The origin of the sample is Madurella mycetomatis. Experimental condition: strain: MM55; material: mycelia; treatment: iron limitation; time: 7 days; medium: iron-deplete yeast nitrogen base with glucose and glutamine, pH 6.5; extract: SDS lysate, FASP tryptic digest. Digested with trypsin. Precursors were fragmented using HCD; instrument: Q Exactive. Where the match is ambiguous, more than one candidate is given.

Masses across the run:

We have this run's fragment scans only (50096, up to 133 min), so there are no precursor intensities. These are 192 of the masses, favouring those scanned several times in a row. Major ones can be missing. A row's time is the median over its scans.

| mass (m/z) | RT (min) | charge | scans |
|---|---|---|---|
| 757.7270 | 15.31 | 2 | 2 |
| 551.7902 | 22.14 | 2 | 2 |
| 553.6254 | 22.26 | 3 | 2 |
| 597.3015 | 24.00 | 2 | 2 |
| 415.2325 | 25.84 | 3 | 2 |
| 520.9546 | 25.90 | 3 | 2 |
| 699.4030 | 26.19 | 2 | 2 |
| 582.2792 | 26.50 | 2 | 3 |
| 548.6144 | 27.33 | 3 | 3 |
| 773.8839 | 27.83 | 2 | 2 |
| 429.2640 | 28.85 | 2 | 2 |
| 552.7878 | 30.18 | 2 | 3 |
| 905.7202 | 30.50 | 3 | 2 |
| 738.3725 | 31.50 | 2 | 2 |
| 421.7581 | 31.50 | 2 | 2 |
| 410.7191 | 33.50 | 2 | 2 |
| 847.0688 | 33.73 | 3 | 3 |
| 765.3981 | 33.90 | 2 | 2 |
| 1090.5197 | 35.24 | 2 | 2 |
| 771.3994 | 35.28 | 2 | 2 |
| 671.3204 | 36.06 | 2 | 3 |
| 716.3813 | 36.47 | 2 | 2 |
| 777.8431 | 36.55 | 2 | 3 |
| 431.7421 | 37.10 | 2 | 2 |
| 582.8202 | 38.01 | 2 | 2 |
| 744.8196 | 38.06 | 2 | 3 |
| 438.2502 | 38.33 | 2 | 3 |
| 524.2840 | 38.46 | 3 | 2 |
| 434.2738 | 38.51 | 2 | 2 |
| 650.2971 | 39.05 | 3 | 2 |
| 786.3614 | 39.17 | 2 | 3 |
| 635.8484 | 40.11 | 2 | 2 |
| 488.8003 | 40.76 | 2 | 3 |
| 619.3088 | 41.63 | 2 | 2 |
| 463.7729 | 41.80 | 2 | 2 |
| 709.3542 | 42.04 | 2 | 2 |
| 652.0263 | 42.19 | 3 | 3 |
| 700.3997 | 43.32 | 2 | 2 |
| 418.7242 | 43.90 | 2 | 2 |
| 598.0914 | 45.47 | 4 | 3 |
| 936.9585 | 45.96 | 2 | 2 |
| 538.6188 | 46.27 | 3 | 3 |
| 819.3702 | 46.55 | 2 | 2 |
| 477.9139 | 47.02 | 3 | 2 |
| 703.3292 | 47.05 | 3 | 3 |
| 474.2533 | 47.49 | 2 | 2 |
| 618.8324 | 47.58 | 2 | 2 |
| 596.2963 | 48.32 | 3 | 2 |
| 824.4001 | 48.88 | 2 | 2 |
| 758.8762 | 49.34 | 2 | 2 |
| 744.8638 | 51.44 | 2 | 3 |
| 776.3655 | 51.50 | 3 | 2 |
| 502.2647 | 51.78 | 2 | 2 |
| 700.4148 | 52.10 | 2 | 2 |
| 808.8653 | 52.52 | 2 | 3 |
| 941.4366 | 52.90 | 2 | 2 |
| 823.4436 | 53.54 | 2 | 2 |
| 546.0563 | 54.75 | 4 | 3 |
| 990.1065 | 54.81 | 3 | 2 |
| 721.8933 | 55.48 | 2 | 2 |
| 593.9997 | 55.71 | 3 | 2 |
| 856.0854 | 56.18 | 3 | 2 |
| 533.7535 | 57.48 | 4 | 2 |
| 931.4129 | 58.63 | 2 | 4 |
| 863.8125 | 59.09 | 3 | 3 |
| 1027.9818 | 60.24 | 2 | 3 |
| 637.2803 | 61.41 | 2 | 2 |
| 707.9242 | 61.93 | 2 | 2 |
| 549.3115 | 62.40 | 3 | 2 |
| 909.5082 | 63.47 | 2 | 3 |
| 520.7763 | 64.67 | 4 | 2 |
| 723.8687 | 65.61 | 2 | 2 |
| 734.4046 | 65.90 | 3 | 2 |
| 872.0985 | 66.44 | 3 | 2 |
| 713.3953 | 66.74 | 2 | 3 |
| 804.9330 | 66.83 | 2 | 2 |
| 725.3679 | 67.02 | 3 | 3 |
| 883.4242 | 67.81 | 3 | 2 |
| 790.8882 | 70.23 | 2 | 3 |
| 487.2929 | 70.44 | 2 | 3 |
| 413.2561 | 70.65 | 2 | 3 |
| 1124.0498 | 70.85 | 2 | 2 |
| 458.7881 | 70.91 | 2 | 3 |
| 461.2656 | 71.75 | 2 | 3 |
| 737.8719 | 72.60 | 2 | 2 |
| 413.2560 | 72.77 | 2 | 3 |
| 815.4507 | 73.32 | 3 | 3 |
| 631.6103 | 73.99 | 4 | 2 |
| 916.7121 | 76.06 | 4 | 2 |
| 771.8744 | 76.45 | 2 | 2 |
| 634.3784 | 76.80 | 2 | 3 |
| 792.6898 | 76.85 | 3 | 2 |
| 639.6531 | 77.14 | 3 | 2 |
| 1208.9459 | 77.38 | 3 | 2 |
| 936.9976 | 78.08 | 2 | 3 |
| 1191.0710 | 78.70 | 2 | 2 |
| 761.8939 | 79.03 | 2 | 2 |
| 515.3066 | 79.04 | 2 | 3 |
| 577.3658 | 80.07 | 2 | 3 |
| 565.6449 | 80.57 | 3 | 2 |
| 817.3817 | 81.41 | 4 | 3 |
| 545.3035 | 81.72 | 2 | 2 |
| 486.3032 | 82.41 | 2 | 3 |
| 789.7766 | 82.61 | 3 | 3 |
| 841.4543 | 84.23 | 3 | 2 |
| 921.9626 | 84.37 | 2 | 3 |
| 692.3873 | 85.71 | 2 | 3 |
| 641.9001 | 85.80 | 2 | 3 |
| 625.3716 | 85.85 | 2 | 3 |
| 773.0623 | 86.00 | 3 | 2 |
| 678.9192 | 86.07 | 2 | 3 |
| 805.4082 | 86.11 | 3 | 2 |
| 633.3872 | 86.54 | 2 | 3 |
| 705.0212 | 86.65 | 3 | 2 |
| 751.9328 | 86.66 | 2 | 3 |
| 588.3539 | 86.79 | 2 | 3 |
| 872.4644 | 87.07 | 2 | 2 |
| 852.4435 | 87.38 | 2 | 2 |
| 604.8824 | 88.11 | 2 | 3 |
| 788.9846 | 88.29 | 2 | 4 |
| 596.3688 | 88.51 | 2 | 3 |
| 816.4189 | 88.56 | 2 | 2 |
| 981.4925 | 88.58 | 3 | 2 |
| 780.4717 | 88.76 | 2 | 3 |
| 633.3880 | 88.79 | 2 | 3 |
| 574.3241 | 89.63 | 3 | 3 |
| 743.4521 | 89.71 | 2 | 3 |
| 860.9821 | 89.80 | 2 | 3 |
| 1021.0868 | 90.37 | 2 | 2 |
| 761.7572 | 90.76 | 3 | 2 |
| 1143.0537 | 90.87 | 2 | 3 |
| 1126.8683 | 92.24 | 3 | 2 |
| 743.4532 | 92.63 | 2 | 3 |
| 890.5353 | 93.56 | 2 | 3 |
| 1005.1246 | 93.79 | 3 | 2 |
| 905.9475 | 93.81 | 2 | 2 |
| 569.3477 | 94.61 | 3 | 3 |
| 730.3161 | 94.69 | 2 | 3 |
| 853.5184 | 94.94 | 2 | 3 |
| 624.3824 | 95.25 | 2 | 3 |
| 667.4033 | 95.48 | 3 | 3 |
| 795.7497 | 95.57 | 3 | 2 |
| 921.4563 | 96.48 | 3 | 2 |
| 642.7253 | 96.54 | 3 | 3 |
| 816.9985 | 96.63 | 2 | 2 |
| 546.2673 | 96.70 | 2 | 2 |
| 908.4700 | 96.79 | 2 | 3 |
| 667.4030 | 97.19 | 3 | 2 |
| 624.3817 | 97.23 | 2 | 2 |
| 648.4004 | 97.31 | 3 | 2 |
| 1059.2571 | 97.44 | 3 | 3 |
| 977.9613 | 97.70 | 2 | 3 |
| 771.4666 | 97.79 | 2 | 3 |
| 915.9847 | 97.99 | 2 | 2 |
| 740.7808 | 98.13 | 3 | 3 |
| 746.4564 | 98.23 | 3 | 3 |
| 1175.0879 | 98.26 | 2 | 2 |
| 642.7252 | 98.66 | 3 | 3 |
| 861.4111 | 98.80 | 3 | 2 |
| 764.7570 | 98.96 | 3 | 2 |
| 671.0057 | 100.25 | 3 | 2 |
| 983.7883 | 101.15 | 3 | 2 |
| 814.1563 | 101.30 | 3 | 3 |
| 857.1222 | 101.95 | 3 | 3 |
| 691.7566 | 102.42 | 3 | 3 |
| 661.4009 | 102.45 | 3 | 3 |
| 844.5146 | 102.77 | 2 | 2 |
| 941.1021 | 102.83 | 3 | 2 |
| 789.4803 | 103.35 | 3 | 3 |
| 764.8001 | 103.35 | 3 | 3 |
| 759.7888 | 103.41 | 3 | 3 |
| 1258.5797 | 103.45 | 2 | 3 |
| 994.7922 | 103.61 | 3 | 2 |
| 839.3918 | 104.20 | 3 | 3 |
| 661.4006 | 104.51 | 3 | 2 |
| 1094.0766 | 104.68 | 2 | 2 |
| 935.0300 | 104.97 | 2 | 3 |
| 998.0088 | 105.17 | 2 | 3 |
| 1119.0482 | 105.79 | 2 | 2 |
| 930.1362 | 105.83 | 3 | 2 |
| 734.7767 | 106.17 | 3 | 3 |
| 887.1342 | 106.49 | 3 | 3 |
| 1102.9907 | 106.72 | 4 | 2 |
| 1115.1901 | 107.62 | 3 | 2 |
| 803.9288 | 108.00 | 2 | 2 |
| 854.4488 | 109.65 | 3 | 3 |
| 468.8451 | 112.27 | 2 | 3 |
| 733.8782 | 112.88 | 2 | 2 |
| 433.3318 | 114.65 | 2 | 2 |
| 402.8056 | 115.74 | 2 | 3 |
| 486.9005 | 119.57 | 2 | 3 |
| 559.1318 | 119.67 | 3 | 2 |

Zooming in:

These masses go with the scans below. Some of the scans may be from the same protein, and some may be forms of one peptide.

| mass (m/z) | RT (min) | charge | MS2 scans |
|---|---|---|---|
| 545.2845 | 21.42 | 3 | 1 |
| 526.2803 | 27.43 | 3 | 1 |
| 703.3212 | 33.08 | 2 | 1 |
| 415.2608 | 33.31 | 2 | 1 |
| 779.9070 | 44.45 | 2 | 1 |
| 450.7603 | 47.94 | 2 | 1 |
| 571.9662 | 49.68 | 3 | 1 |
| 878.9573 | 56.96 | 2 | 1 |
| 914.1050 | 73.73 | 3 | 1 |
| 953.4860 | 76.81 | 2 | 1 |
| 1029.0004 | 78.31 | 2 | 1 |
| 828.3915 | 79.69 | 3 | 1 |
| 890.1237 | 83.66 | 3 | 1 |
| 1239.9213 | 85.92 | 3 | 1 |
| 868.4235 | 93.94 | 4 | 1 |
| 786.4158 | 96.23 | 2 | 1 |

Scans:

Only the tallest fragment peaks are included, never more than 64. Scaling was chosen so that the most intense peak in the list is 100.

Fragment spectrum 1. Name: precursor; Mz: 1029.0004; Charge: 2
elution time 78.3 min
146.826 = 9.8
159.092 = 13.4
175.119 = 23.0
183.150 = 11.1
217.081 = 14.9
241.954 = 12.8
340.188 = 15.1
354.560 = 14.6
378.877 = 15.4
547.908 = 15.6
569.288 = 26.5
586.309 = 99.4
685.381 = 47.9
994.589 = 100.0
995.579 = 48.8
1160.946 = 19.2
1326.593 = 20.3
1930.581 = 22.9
Match: LC[+57.0215]QDGSESWPLVVPWQR (0.90)
Annotated peaks: y1 at 175.12 | y4 at 586.31 | y5 at 685.38 | y8 at 994.59 | y4-NH3 at 569.29 | int(SE) at 217.08 | immonium W at 159.09

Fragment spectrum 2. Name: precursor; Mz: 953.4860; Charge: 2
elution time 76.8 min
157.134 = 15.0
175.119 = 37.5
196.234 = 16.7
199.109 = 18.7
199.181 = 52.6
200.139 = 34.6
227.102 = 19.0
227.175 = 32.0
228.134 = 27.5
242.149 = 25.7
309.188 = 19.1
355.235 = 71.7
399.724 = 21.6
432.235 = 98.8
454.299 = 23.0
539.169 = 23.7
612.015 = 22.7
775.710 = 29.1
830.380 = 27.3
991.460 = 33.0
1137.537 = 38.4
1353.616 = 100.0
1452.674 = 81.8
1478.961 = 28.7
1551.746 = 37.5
Match: ILQVVTDENFSLDAWR (0.90)
Annotated peaks: y1 at 175.12 | y3 at 432.24 | y9 at 1137.54 | y11 at 1353.62 | y12 at 1452.67 | y13 at 1551.75 | b2 at 227.18 | b3 at 355.24 | b4 at 454.30 | y8-NH3 at 991.46 | a2 at 199.18 | int(QV-CO) at 200.14 | int(QV) at 228.13 | int(LQ) at 242.15

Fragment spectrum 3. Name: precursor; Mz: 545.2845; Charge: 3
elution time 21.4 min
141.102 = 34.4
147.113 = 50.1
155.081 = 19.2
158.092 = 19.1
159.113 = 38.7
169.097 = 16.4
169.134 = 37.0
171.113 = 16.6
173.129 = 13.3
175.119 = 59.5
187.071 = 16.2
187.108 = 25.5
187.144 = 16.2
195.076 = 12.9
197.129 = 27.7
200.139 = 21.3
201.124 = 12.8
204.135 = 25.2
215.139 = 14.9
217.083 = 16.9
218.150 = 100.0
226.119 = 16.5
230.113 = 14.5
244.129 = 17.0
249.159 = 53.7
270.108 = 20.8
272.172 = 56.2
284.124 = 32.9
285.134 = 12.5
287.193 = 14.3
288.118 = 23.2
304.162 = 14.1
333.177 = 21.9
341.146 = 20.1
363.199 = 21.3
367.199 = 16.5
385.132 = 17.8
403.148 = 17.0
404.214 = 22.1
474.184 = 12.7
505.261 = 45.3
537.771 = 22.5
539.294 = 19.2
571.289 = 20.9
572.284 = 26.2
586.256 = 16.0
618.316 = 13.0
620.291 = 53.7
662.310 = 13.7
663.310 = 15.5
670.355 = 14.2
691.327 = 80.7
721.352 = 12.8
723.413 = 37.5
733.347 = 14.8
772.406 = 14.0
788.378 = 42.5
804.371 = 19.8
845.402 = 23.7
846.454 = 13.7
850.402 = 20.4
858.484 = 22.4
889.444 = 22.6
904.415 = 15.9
Match: YLKPVSTGPADTADAK (0.99)
Annotated peaks: y1 at 147.11 | y2 at 218.15 | y3 at 333.18 | y4 at 404.21 | y5 at 505.26 | y6 at 620.29 | y7 at 691.33 | y8 at 788.38 | y9 at 845.40 | y2-H2O at 200.14 | y2-NH3 at 201.12 | y5-H2O++ at 244.13 | a2 at 249.16 | int(GPA) at 226.12 | int(ADT-H2O) at 270.11 | int(PAD) at 284.12 | int(ADT) at 288.12 | int(GPAD) at 341.15 | int(DTAD) at 403.15

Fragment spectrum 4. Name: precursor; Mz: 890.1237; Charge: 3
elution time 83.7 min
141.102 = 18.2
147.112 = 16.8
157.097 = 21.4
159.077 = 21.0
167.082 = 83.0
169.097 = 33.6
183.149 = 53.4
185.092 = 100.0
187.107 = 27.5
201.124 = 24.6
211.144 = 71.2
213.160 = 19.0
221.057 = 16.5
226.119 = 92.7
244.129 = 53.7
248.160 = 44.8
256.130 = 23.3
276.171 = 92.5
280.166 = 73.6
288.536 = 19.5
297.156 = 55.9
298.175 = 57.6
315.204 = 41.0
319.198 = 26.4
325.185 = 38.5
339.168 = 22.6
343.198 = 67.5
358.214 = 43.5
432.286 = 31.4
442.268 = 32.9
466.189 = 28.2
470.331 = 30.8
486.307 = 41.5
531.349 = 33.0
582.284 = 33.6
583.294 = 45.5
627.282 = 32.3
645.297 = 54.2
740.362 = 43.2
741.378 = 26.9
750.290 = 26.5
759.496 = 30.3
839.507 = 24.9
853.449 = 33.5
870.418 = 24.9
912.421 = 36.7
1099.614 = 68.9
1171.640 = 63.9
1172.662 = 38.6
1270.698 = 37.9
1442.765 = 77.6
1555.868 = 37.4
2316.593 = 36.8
Match: TAPSIMTDPAGALGDVGEFGHIVLATK (0.90)
Annotated peaks: y1 at 147.11 | y2 at 248.16 | y3 at 319.20 | y4 at 432.29 | y5 at 531.35 | y11 at 1171.64 | y12 at 1270.70 | y14 at 1442.77 | y15 at 1555.87 | b4-H2O at 339.17 | b6-H2O at 583.29

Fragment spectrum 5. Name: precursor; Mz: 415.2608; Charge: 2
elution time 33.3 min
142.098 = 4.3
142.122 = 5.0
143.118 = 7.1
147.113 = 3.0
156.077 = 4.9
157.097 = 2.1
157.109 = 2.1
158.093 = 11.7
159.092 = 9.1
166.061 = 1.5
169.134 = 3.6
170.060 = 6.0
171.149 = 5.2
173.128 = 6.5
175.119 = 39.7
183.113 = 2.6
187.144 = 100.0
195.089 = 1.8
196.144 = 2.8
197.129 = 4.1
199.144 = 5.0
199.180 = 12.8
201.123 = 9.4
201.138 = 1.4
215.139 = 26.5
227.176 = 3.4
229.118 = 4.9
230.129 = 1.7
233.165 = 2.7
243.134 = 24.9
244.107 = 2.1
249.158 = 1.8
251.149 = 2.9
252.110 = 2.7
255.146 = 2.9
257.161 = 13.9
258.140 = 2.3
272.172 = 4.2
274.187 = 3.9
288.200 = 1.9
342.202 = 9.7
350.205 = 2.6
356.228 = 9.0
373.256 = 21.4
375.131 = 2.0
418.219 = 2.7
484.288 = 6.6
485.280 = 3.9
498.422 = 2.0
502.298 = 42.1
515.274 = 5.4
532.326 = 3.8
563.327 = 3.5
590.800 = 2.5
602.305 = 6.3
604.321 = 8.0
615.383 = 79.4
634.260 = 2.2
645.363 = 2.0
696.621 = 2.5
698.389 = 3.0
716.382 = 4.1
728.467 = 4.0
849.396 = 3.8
Match: TLIEVVR (0.99)
Annotated peaks: y1 at 175.12 | y2 at 274.19 | y3 at 373.26 | y4 at 502.30 | y5 at 615.38 | y6 at 728.47 | b2 at 215.14 | y1-H2O at 157.11 | y1-NH3 at 158.09 | y2-NH3 at 257.16 | y3-NH3 at 356.23 | y4-H2O at 484.29 | b2-H2O at 197.13 | a2 at 187.14 | int(VV-CO) at 171.15 | int(VV) at 199.14 | int(LI-CO) at 199.18 | int(EV-CO) at 201.12 | int(LI) at 227.18 | int(EV) at 229.12 | int(IE) at 243.13 | int(IEV) at 342.20

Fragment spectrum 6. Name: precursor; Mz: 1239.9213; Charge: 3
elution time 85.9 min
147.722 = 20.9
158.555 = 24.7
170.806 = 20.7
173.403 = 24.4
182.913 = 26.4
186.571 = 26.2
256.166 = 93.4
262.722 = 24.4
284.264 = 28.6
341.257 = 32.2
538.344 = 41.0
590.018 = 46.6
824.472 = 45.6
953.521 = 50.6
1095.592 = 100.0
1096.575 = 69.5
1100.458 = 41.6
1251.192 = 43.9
Match: VGVIPSPPPMDADDNAMEQYYETVAAESGAAHILR picked at isotope +3 (0.60) / other (0.40)
Annotated peaks: y4 at 538.34 | y8 at 824.47 | y9 at 953.52 | y11 at 1095.59 | b3 at 256.17

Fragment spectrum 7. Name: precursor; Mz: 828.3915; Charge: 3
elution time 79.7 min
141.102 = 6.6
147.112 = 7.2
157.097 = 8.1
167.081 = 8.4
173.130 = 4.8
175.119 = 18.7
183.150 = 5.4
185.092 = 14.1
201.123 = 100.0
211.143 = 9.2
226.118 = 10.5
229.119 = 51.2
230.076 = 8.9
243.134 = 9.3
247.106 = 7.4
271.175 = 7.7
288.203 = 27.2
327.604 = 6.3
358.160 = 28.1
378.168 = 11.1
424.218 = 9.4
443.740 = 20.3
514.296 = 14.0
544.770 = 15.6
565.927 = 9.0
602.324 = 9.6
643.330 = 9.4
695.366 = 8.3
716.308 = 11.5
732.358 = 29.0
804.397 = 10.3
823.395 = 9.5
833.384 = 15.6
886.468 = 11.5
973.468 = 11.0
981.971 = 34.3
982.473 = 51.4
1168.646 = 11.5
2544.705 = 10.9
Match: DLEYPSLSDIFDSDSREPELR (0.99)
Annotated peaks: y1 at 175.12 | y2 at 288.20 | y4 at 514.30 | y5 at 643.33 | y7 at 886.47 | y7++ at 443.74 | y9++ at 544.77 | y12++ at 732.36 | y14++ at 833.38 | y17++ at 981.97 | b2 at 229.12 | b3 at 358.16 | y2-NH3 at 271.18 | y17-NH3++ at 973.47 | a2 at 201.12 | int(PS-CO) at 157.10 | int(PS-H2O) at 167.08 | int(PS) at 185.09 | int(LE) at 243.13 | y17++ isotope at 982.47

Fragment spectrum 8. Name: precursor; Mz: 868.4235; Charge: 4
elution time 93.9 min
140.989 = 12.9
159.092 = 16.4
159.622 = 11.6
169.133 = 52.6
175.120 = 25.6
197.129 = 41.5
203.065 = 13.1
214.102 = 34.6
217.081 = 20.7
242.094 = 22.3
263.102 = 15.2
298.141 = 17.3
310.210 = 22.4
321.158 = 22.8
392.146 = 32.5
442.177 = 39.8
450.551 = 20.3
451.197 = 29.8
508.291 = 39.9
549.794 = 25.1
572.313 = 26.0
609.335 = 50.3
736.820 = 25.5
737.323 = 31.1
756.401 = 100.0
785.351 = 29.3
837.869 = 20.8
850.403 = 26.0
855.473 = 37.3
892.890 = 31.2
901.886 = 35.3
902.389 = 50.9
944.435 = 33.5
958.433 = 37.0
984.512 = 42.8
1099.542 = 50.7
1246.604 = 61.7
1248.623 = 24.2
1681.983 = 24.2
Match: SEPHPSVHVGNESDWSGLPVIFDEVFTGLYR (0.90)
Annotated peaks: y1 at 175.12 | y4 at 508.29 | y5 at 609.34 | y6 at 756.40 | y7 at 855.47 | y8 at 984.51 | y9 at 1099.54 | y10 at 1246.60 | b2 at 217.08 | b4 at 451.20 | b14++ at 736.82 | b17++ at 901.89 | b18++ at 958.43 | y2-NH3 at 321.16 | b17-H2O++ at 892.89 | int(PV-CO) at 169.13 | int(PV) at 197.13 | int(SD) at 203.07 | int(FD) at 263.10 | int(LPV) at 310.21 | int(FDE) at 392.15 | immonium W at 159.09 | b14++ isotope at 737.32 | b17++ isotope at 902.39

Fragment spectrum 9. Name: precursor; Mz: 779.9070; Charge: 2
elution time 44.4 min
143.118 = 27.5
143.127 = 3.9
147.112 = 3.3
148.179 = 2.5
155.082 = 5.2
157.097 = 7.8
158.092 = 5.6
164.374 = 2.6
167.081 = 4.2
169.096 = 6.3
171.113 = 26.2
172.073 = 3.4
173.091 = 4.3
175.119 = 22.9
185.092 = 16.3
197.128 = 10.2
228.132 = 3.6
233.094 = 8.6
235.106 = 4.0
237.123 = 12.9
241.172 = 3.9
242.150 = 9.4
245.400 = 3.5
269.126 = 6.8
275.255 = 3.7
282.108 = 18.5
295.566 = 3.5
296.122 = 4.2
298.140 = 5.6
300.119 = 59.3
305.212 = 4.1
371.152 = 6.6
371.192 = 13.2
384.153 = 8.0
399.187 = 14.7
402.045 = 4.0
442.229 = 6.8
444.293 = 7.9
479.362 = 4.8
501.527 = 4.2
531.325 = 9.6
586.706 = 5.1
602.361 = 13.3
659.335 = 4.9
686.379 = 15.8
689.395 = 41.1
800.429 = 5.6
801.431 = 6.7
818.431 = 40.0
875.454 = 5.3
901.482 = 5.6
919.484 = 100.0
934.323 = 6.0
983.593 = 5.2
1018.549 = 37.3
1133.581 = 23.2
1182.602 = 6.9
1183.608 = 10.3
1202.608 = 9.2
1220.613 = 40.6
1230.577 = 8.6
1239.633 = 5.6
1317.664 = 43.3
Match: GLAPSDVTESASGIVR (0.99)
Annotated peaks: y1 at 175.12 | y4 at 444.29 | y5 at 531.33 | y6 at 602.36 | y7 at 689.40 | y8 at 818.43 | y9 at 919.48 | y10 at 1018.55 | y11 at 1133.58 | y12 at 1220.61 | y13 at 1317.66 | y13++ at 659.34 | b2 at 171.11 | b3 at 242.15 | y1-NH3 at 158.09 | y8-H2O at 800.43 | y9-H2O at 901.48 | y12-H2O at 1202.61 | a2 at 143.12 | int(PS-CO) at 157.10 | int(PS-H2O) at 167.08 | int(AP) at 169.10 | int(PS) at 185.09 | int(PSD-H2O) at 282.11 | int(PSD) at 300.12 | int(PSDV) at 399.19

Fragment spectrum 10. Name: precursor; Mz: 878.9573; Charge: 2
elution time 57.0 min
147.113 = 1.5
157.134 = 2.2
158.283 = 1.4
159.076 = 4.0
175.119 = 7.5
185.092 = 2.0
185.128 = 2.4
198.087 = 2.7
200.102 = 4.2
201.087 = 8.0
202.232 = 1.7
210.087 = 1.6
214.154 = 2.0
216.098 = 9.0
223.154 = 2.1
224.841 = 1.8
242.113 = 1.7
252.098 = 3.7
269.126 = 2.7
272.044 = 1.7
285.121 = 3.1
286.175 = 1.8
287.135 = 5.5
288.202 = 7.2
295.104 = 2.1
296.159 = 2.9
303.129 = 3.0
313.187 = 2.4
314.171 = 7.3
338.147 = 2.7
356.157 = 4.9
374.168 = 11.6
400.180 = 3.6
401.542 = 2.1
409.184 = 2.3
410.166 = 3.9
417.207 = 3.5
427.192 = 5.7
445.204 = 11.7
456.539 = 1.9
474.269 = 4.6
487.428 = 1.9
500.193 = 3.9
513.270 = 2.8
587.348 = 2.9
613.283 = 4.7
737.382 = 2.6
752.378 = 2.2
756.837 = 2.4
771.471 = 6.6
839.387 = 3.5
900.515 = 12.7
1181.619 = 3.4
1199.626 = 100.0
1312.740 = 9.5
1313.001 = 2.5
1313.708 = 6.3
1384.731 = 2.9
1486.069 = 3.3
Match: ASSQAIPSDEALLGEIR (0.95)
Annotated peaks: y1 at 175.12 | y2 at 288.20 | y4 at 474.27 | y5 at 587.35 | y7 at 771.47 | y8 at 900.52 | y11 at 1199.63 | b2 at 159.08 | b4 at 374.17 | b5 at 445.20 | y11-H2O at 1181.62 | b4-H2O at 356.16 | b5-H2O at 427.19 | b9-H2O at 839.39 | a5 at 417.21 | int(AI-CO) at 157.13 | int(PS) at 185.09 | int(AI) at 185.13 | int(SQ-H2O) at 198.09 | int(QA) at 200.10 | int(EA) at 201.09 | int(SQ) at 216.10 | int(SQA-H2O) at 269.13 | int(SSQ-H2O) at 285.12 | int(SQA) at 287.14 | int(EAL-H2O) at 296.16 | int(SSQ) at 303.13 | int(QAI) at 313.19 | int(EAL) at 314.17 | int(PSDEAL) at 613.28

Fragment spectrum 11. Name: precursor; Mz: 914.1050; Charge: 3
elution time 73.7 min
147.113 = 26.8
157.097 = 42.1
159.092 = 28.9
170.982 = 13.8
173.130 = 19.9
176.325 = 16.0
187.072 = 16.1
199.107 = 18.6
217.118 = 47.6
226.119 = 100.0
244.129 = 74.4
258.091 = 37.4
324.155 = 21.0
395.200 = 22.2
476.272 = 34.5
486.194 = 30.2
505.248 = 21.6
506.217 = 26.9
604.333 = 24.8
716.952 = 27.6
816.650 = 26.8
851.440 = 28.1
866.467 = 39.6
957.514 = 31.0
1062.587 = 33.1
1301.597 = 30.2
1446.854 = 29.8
Match: GVSLPC[+57.0215]LDMNYHFGSPVYVQTLDK (0.90)
Annotated peaks: y1 at 147.11 | y4 at 476.27 | y5 at 604.33 | y7 at 866.47 | y9 at 1062.59 | b2 at 157.10 | b3 at 244.13 | b3-H2O at 226.12 | int(PC[+57.0215]) at 258.09

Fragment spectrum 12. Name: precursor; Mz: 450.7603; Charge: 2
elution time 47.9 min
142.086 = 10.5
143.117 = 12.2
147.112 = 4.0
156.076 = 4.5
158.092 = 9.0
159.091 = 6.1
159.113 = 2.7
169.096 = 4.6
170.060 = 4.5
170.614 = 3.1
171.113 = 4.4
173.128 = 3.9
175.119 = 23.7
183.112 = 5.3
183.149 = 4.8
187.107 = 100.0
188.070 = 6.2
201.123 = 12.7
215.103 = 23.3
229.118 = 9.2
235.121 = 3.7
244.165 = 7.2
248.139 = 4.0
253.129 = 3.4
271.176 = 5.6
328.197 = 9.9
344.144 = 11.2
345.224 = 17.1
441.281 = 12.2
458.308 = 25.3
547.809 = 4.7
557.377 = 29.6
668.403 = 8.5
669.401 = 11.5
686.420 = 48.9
Match: DVEVLGLR (0.99)
Annotated peaks: y1 at 175.12 | y3 at 345.22 | y4 at 458.31 | y5 at 557.38 | y6 at 686.42 | b2 at 215.10 | b3 at 344.14 | y1-NH3 at 158.09 | y2-NH3 at 271.18 | y3-NH3 at 328.20 | y4-NH3 at 441.28 | y6-H2O at 668.40 | a2 at 187.11 | int(LG-CO) at 143.12 | int(LG) at 171.11 | int(VE-CO) at 201.12 | int(VE) at 229.12

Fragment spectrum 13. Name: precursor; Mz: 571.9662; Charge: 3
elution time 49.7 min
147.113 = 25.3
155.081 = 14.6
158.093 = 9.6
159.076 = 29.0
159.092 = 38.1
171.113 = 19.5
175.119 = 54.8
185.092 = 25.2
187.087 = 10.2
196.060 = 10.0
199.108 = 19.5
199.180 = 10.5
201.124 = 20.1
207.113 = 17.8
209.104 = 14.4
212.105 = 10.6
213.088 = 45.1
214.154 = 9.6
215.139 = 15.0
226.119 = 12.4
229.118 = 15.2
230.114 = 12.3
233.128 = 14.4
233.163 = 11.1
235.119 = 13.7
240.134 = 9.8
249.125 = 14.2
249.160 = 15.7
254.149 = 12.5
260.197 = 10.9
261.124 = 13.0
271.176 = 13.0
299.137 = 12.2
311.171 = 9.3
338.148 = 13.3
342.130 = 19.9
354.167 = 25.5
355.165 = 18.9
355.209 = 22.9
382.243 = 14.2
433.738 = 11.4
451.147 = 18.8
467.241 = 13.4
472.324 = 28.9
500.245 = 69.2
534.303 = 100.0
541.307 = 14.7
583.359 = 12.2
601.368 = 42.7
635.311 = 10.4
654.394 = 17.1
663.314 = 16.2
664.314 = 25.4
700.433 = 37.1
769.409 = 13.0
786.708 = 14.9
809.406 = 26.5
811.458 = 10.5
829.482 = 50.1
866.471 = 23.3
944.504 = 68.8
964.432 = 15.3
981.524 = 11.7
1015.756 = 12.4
Match: SAASFLGVDPDISVHAK (0.99)
Annotated peaks: y1 at 147.11 | y3 at 355.21 | y5 at 541.31 | y6 at 654.39 | y8 at 866.47 | y8++ at 433.74 | b2 at 159.08 | b3 at 230.11 | y2-NH3 at 201.12 | b3-H2O at 212.11 | b4-H2O at 299.14

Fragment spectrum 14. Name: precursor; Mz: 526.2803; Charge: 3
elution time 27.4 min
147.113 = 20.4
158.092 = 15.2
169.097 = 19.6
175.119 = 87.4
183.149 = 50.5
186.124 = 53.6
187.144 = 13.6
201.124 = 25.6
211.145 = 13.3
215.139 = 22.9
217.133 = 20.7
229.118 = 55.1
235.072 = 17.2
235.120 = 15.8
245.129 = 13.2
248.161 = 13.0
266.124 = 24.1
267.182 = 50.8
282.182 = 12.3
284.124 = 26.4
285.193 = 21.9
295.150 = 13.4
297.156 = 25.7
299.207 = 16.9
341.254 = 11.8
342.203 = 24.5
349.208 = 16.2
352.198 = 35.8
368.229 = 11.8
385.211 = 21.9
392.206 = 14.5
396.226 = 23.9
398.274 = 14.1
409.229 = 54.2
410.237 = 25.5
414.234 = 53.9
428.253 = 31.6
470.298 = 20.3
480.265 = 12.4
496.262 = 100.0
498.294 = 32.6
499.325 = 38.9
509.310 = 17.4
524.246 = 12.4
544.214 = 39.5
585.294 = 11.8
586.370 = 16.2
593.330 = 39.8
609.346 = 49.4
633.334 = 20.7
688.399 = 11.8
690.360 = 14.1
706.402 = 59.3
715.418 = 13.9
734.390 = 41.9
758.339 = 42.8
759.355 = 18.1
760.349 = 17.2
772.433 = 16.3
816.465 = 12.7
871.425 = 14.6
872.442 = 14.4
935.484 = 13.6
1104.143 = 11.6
Match: TLHQYDLPISPHR (0.99)
Annotated peaks: y1 at 175.12 | y3 at 409.23 | y4 at 496.26 | y5 at 609.35 | y6 at 706.40 | y7++ at 410.24 | b2 at 215.14 | b3 at 352.20 | b4 at 480.27 | b6 at 758.34 | b7 at 871.43 | b11++ at 633.33 | y1-NH3 at 158.09 | y2-NH3 at 295.15 | y3-NH3 at 392.21 | y6-H2O at 688.40 | a2 at 187.14 | int(HQYD) at 544.21

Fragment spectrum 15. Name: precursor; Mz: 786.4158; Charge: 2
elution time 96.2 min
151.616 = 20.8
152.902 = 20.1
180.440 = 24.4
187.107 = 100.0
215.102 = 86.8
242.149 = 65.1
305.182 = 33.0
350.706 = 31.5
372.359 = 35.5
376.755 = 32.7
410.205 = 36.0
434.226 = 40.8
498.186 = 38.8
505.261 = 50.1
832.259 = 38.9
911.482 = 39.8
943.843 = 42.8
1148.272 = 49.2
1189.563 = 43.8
Match: DVLQALEQAVAESAK (0.80) / other (0.20)
Annotated peaks: y3 at 305.18 | y4 at 434.23 | y5 at 505.26 | b2 at 215.10 | a2 at 187.11 | int(AVA) at 242.15

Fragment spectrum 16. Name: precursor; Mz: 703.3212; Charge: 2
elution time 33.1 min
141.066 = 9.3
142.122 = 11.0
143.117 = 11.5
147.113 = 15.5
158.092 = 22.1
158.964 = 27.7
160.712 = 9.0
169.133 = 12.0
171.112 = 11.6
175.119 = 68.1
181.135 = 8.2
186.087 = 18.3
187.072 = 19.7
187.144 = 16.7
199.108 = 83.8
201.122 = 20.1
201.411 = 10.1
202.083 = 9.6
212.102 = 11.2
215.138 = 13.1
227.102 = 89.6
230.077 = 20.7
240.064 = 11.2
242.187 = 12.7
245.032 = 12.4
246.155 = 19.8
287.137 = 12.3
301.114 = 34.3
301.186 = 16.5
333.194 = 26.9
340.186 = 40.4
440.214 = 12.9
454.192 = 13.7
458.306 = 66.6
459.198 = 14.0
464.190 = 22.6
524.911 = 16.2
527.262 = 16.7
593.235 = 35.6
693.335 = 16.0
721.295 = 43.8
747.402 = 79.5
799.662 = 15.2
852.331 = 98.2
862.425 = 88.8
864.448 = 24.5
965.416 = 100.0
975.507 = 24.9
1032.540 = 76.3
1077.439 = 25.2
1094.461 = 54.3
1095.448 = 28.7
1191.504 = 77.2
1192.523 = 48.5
Match: LTPELMQEC[+57.0215]ER (0.90)
Annotated peaks: y1 at 175.12 | y3 at 464.19 | y4 at 593.24 | y5 at 721.30 | y6 at 852.33 | y7 at 965.42 | y8 at 1094.46 | y9 at 1191.50 | b2 at 215.14 | y1-NH3 at 158.09 | y2-NH3 at 287.14 | y8-NH3 at 1077.44 | a2 at 187.14 | int(PEL) at 340.19

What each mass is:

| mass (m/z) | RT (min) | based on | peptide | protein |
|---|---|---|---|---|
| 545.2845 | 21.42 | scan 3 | YLKPVSTGPADTADAK | Bifunctional dethiobiotin synthetase/7,8-diamino-pelargonic acid aminotransferase, mitochondrial (A0A175W7V9) |
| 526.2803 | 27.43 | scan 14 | TLHQYDLPISPHR | Bifunctional dethiobiotin synthetase/7,8-diamino-pelargonic acid aminotransferase, mitochondrial (A0A175W7V9) |
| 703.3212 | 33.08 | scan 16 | LTPELMQEC[+57.0215]ER | Nitrogen assimilation transcription factor nit-4 (A0A175W7D7) |
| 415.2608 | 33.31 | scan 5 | TLIEVVR | Bifunctional dethiobiotin synthetase/7,8-diamino-pelargonic acid aminotransferase, mitochondrial (A0A175W7V9) |
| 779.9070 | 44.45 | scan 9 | GLAPSDVTESASGIVR | Nitrogen assimilation transcription factor nit-4 (A0A175W7D7) |
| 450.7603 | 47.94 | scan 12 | DVEVLGLR | Bifunctional dethiobiotin synthetase/7,8-diamino-pelargonic acid aminotransferase, mitochondrial (A0A175W7V9) |
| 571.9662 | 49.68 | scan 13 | SAASFLGVDPDISVHAK | Bifunctional dethiobiotin synthetase/7,8-diamino-pelargonic acid aminotransferase, mitochondrial (A0A175W7V9) |
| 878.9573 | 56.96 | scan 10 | ASSQAIPSDEALLGEIR | Bifunctional dethiobiotin synthetase/7,8-diamino-pelargonic acid aminotransferase, mitochondrial (A0A175W7V9) |
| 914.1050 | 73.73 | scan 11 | GVSLPC[+57.0215]LDMNYHFGSPVYVQTLDK | Nitrogen assimilation transcription factor nit-4 (A0A175W7D7) |
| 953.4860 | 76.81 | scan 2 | ILQVVTDENFSLDAWR | Nitrogen assimilation transcription factor nit-4 (A0A175W7D7) |
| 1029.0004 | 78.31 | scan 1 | LC[+57.0215]QDGSESWPLVVPWQR | Nitrogen assimilation transcription factor nit-4 (A0A175W7D7) |
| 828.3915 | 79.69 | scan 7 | DLEYPSLSDIFDSDSREPELR | Bifunctional dethiobiotin synthetase/7,8-diamino-pelargonic acid aminotransferase, mitochondrial (A0A175W7V9) |
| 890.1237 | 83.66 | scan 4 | TAPSIMTDPAGALGDVGEFGHIVLATK | Nitrogen assimilation transcription factor nit-4 (A0A175W7D7) |
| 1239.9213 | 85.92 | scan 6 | VGVIPSPPPMDADDNAMEQYYETVAAESGAAHILR picked at isotope +3 (uncertain) | Bifunctional dethiobiotin synthetase/7,8-diamino-pelargonic acid aminotransferase, mitochondrial (A0A175W7V9), if the peptide is right |
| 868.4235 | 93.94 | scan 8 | SEPHPSVHVGNESDWSGLPVIFDEVFTGLYR | Bifunctional dethiobiotin synthetase/7,8-diamino-pelargonic acid aminotransferase, mitochondrial (A0A175W7V9) |
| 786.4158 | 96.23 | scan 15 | DVLQALEQAVAESAK (uncertain) | cystathionine gamma-lyase (A0A175W2H7), if the peptide is right |

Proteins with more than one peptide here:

- Scans 1, 2, 4, 9, 11 and 16: 6 peptides of Nitrogen assimilation transcription factor nit-4 (MMYC01_205633, A0A175W7D7). These scans cover residues 104-114, 282-332, 410-425, 486-501 and 506-522 of its 686 residues.
- Scans 3, 5, 7, 8, 10, 12, 13 and 14: 8 peptides of Bifunctional dethiobiotin synthetase/7,8-diamino-pelargonic acid aminotransferase, mitochondrial (MMYC01_204717, A0A175W7V9). These scans cover residues 50-65, 80-92, 96-112, 409-416, 476-496, 542-548, 557-587 and 592-608 of its 804 residues. Scan 6 may belong here too.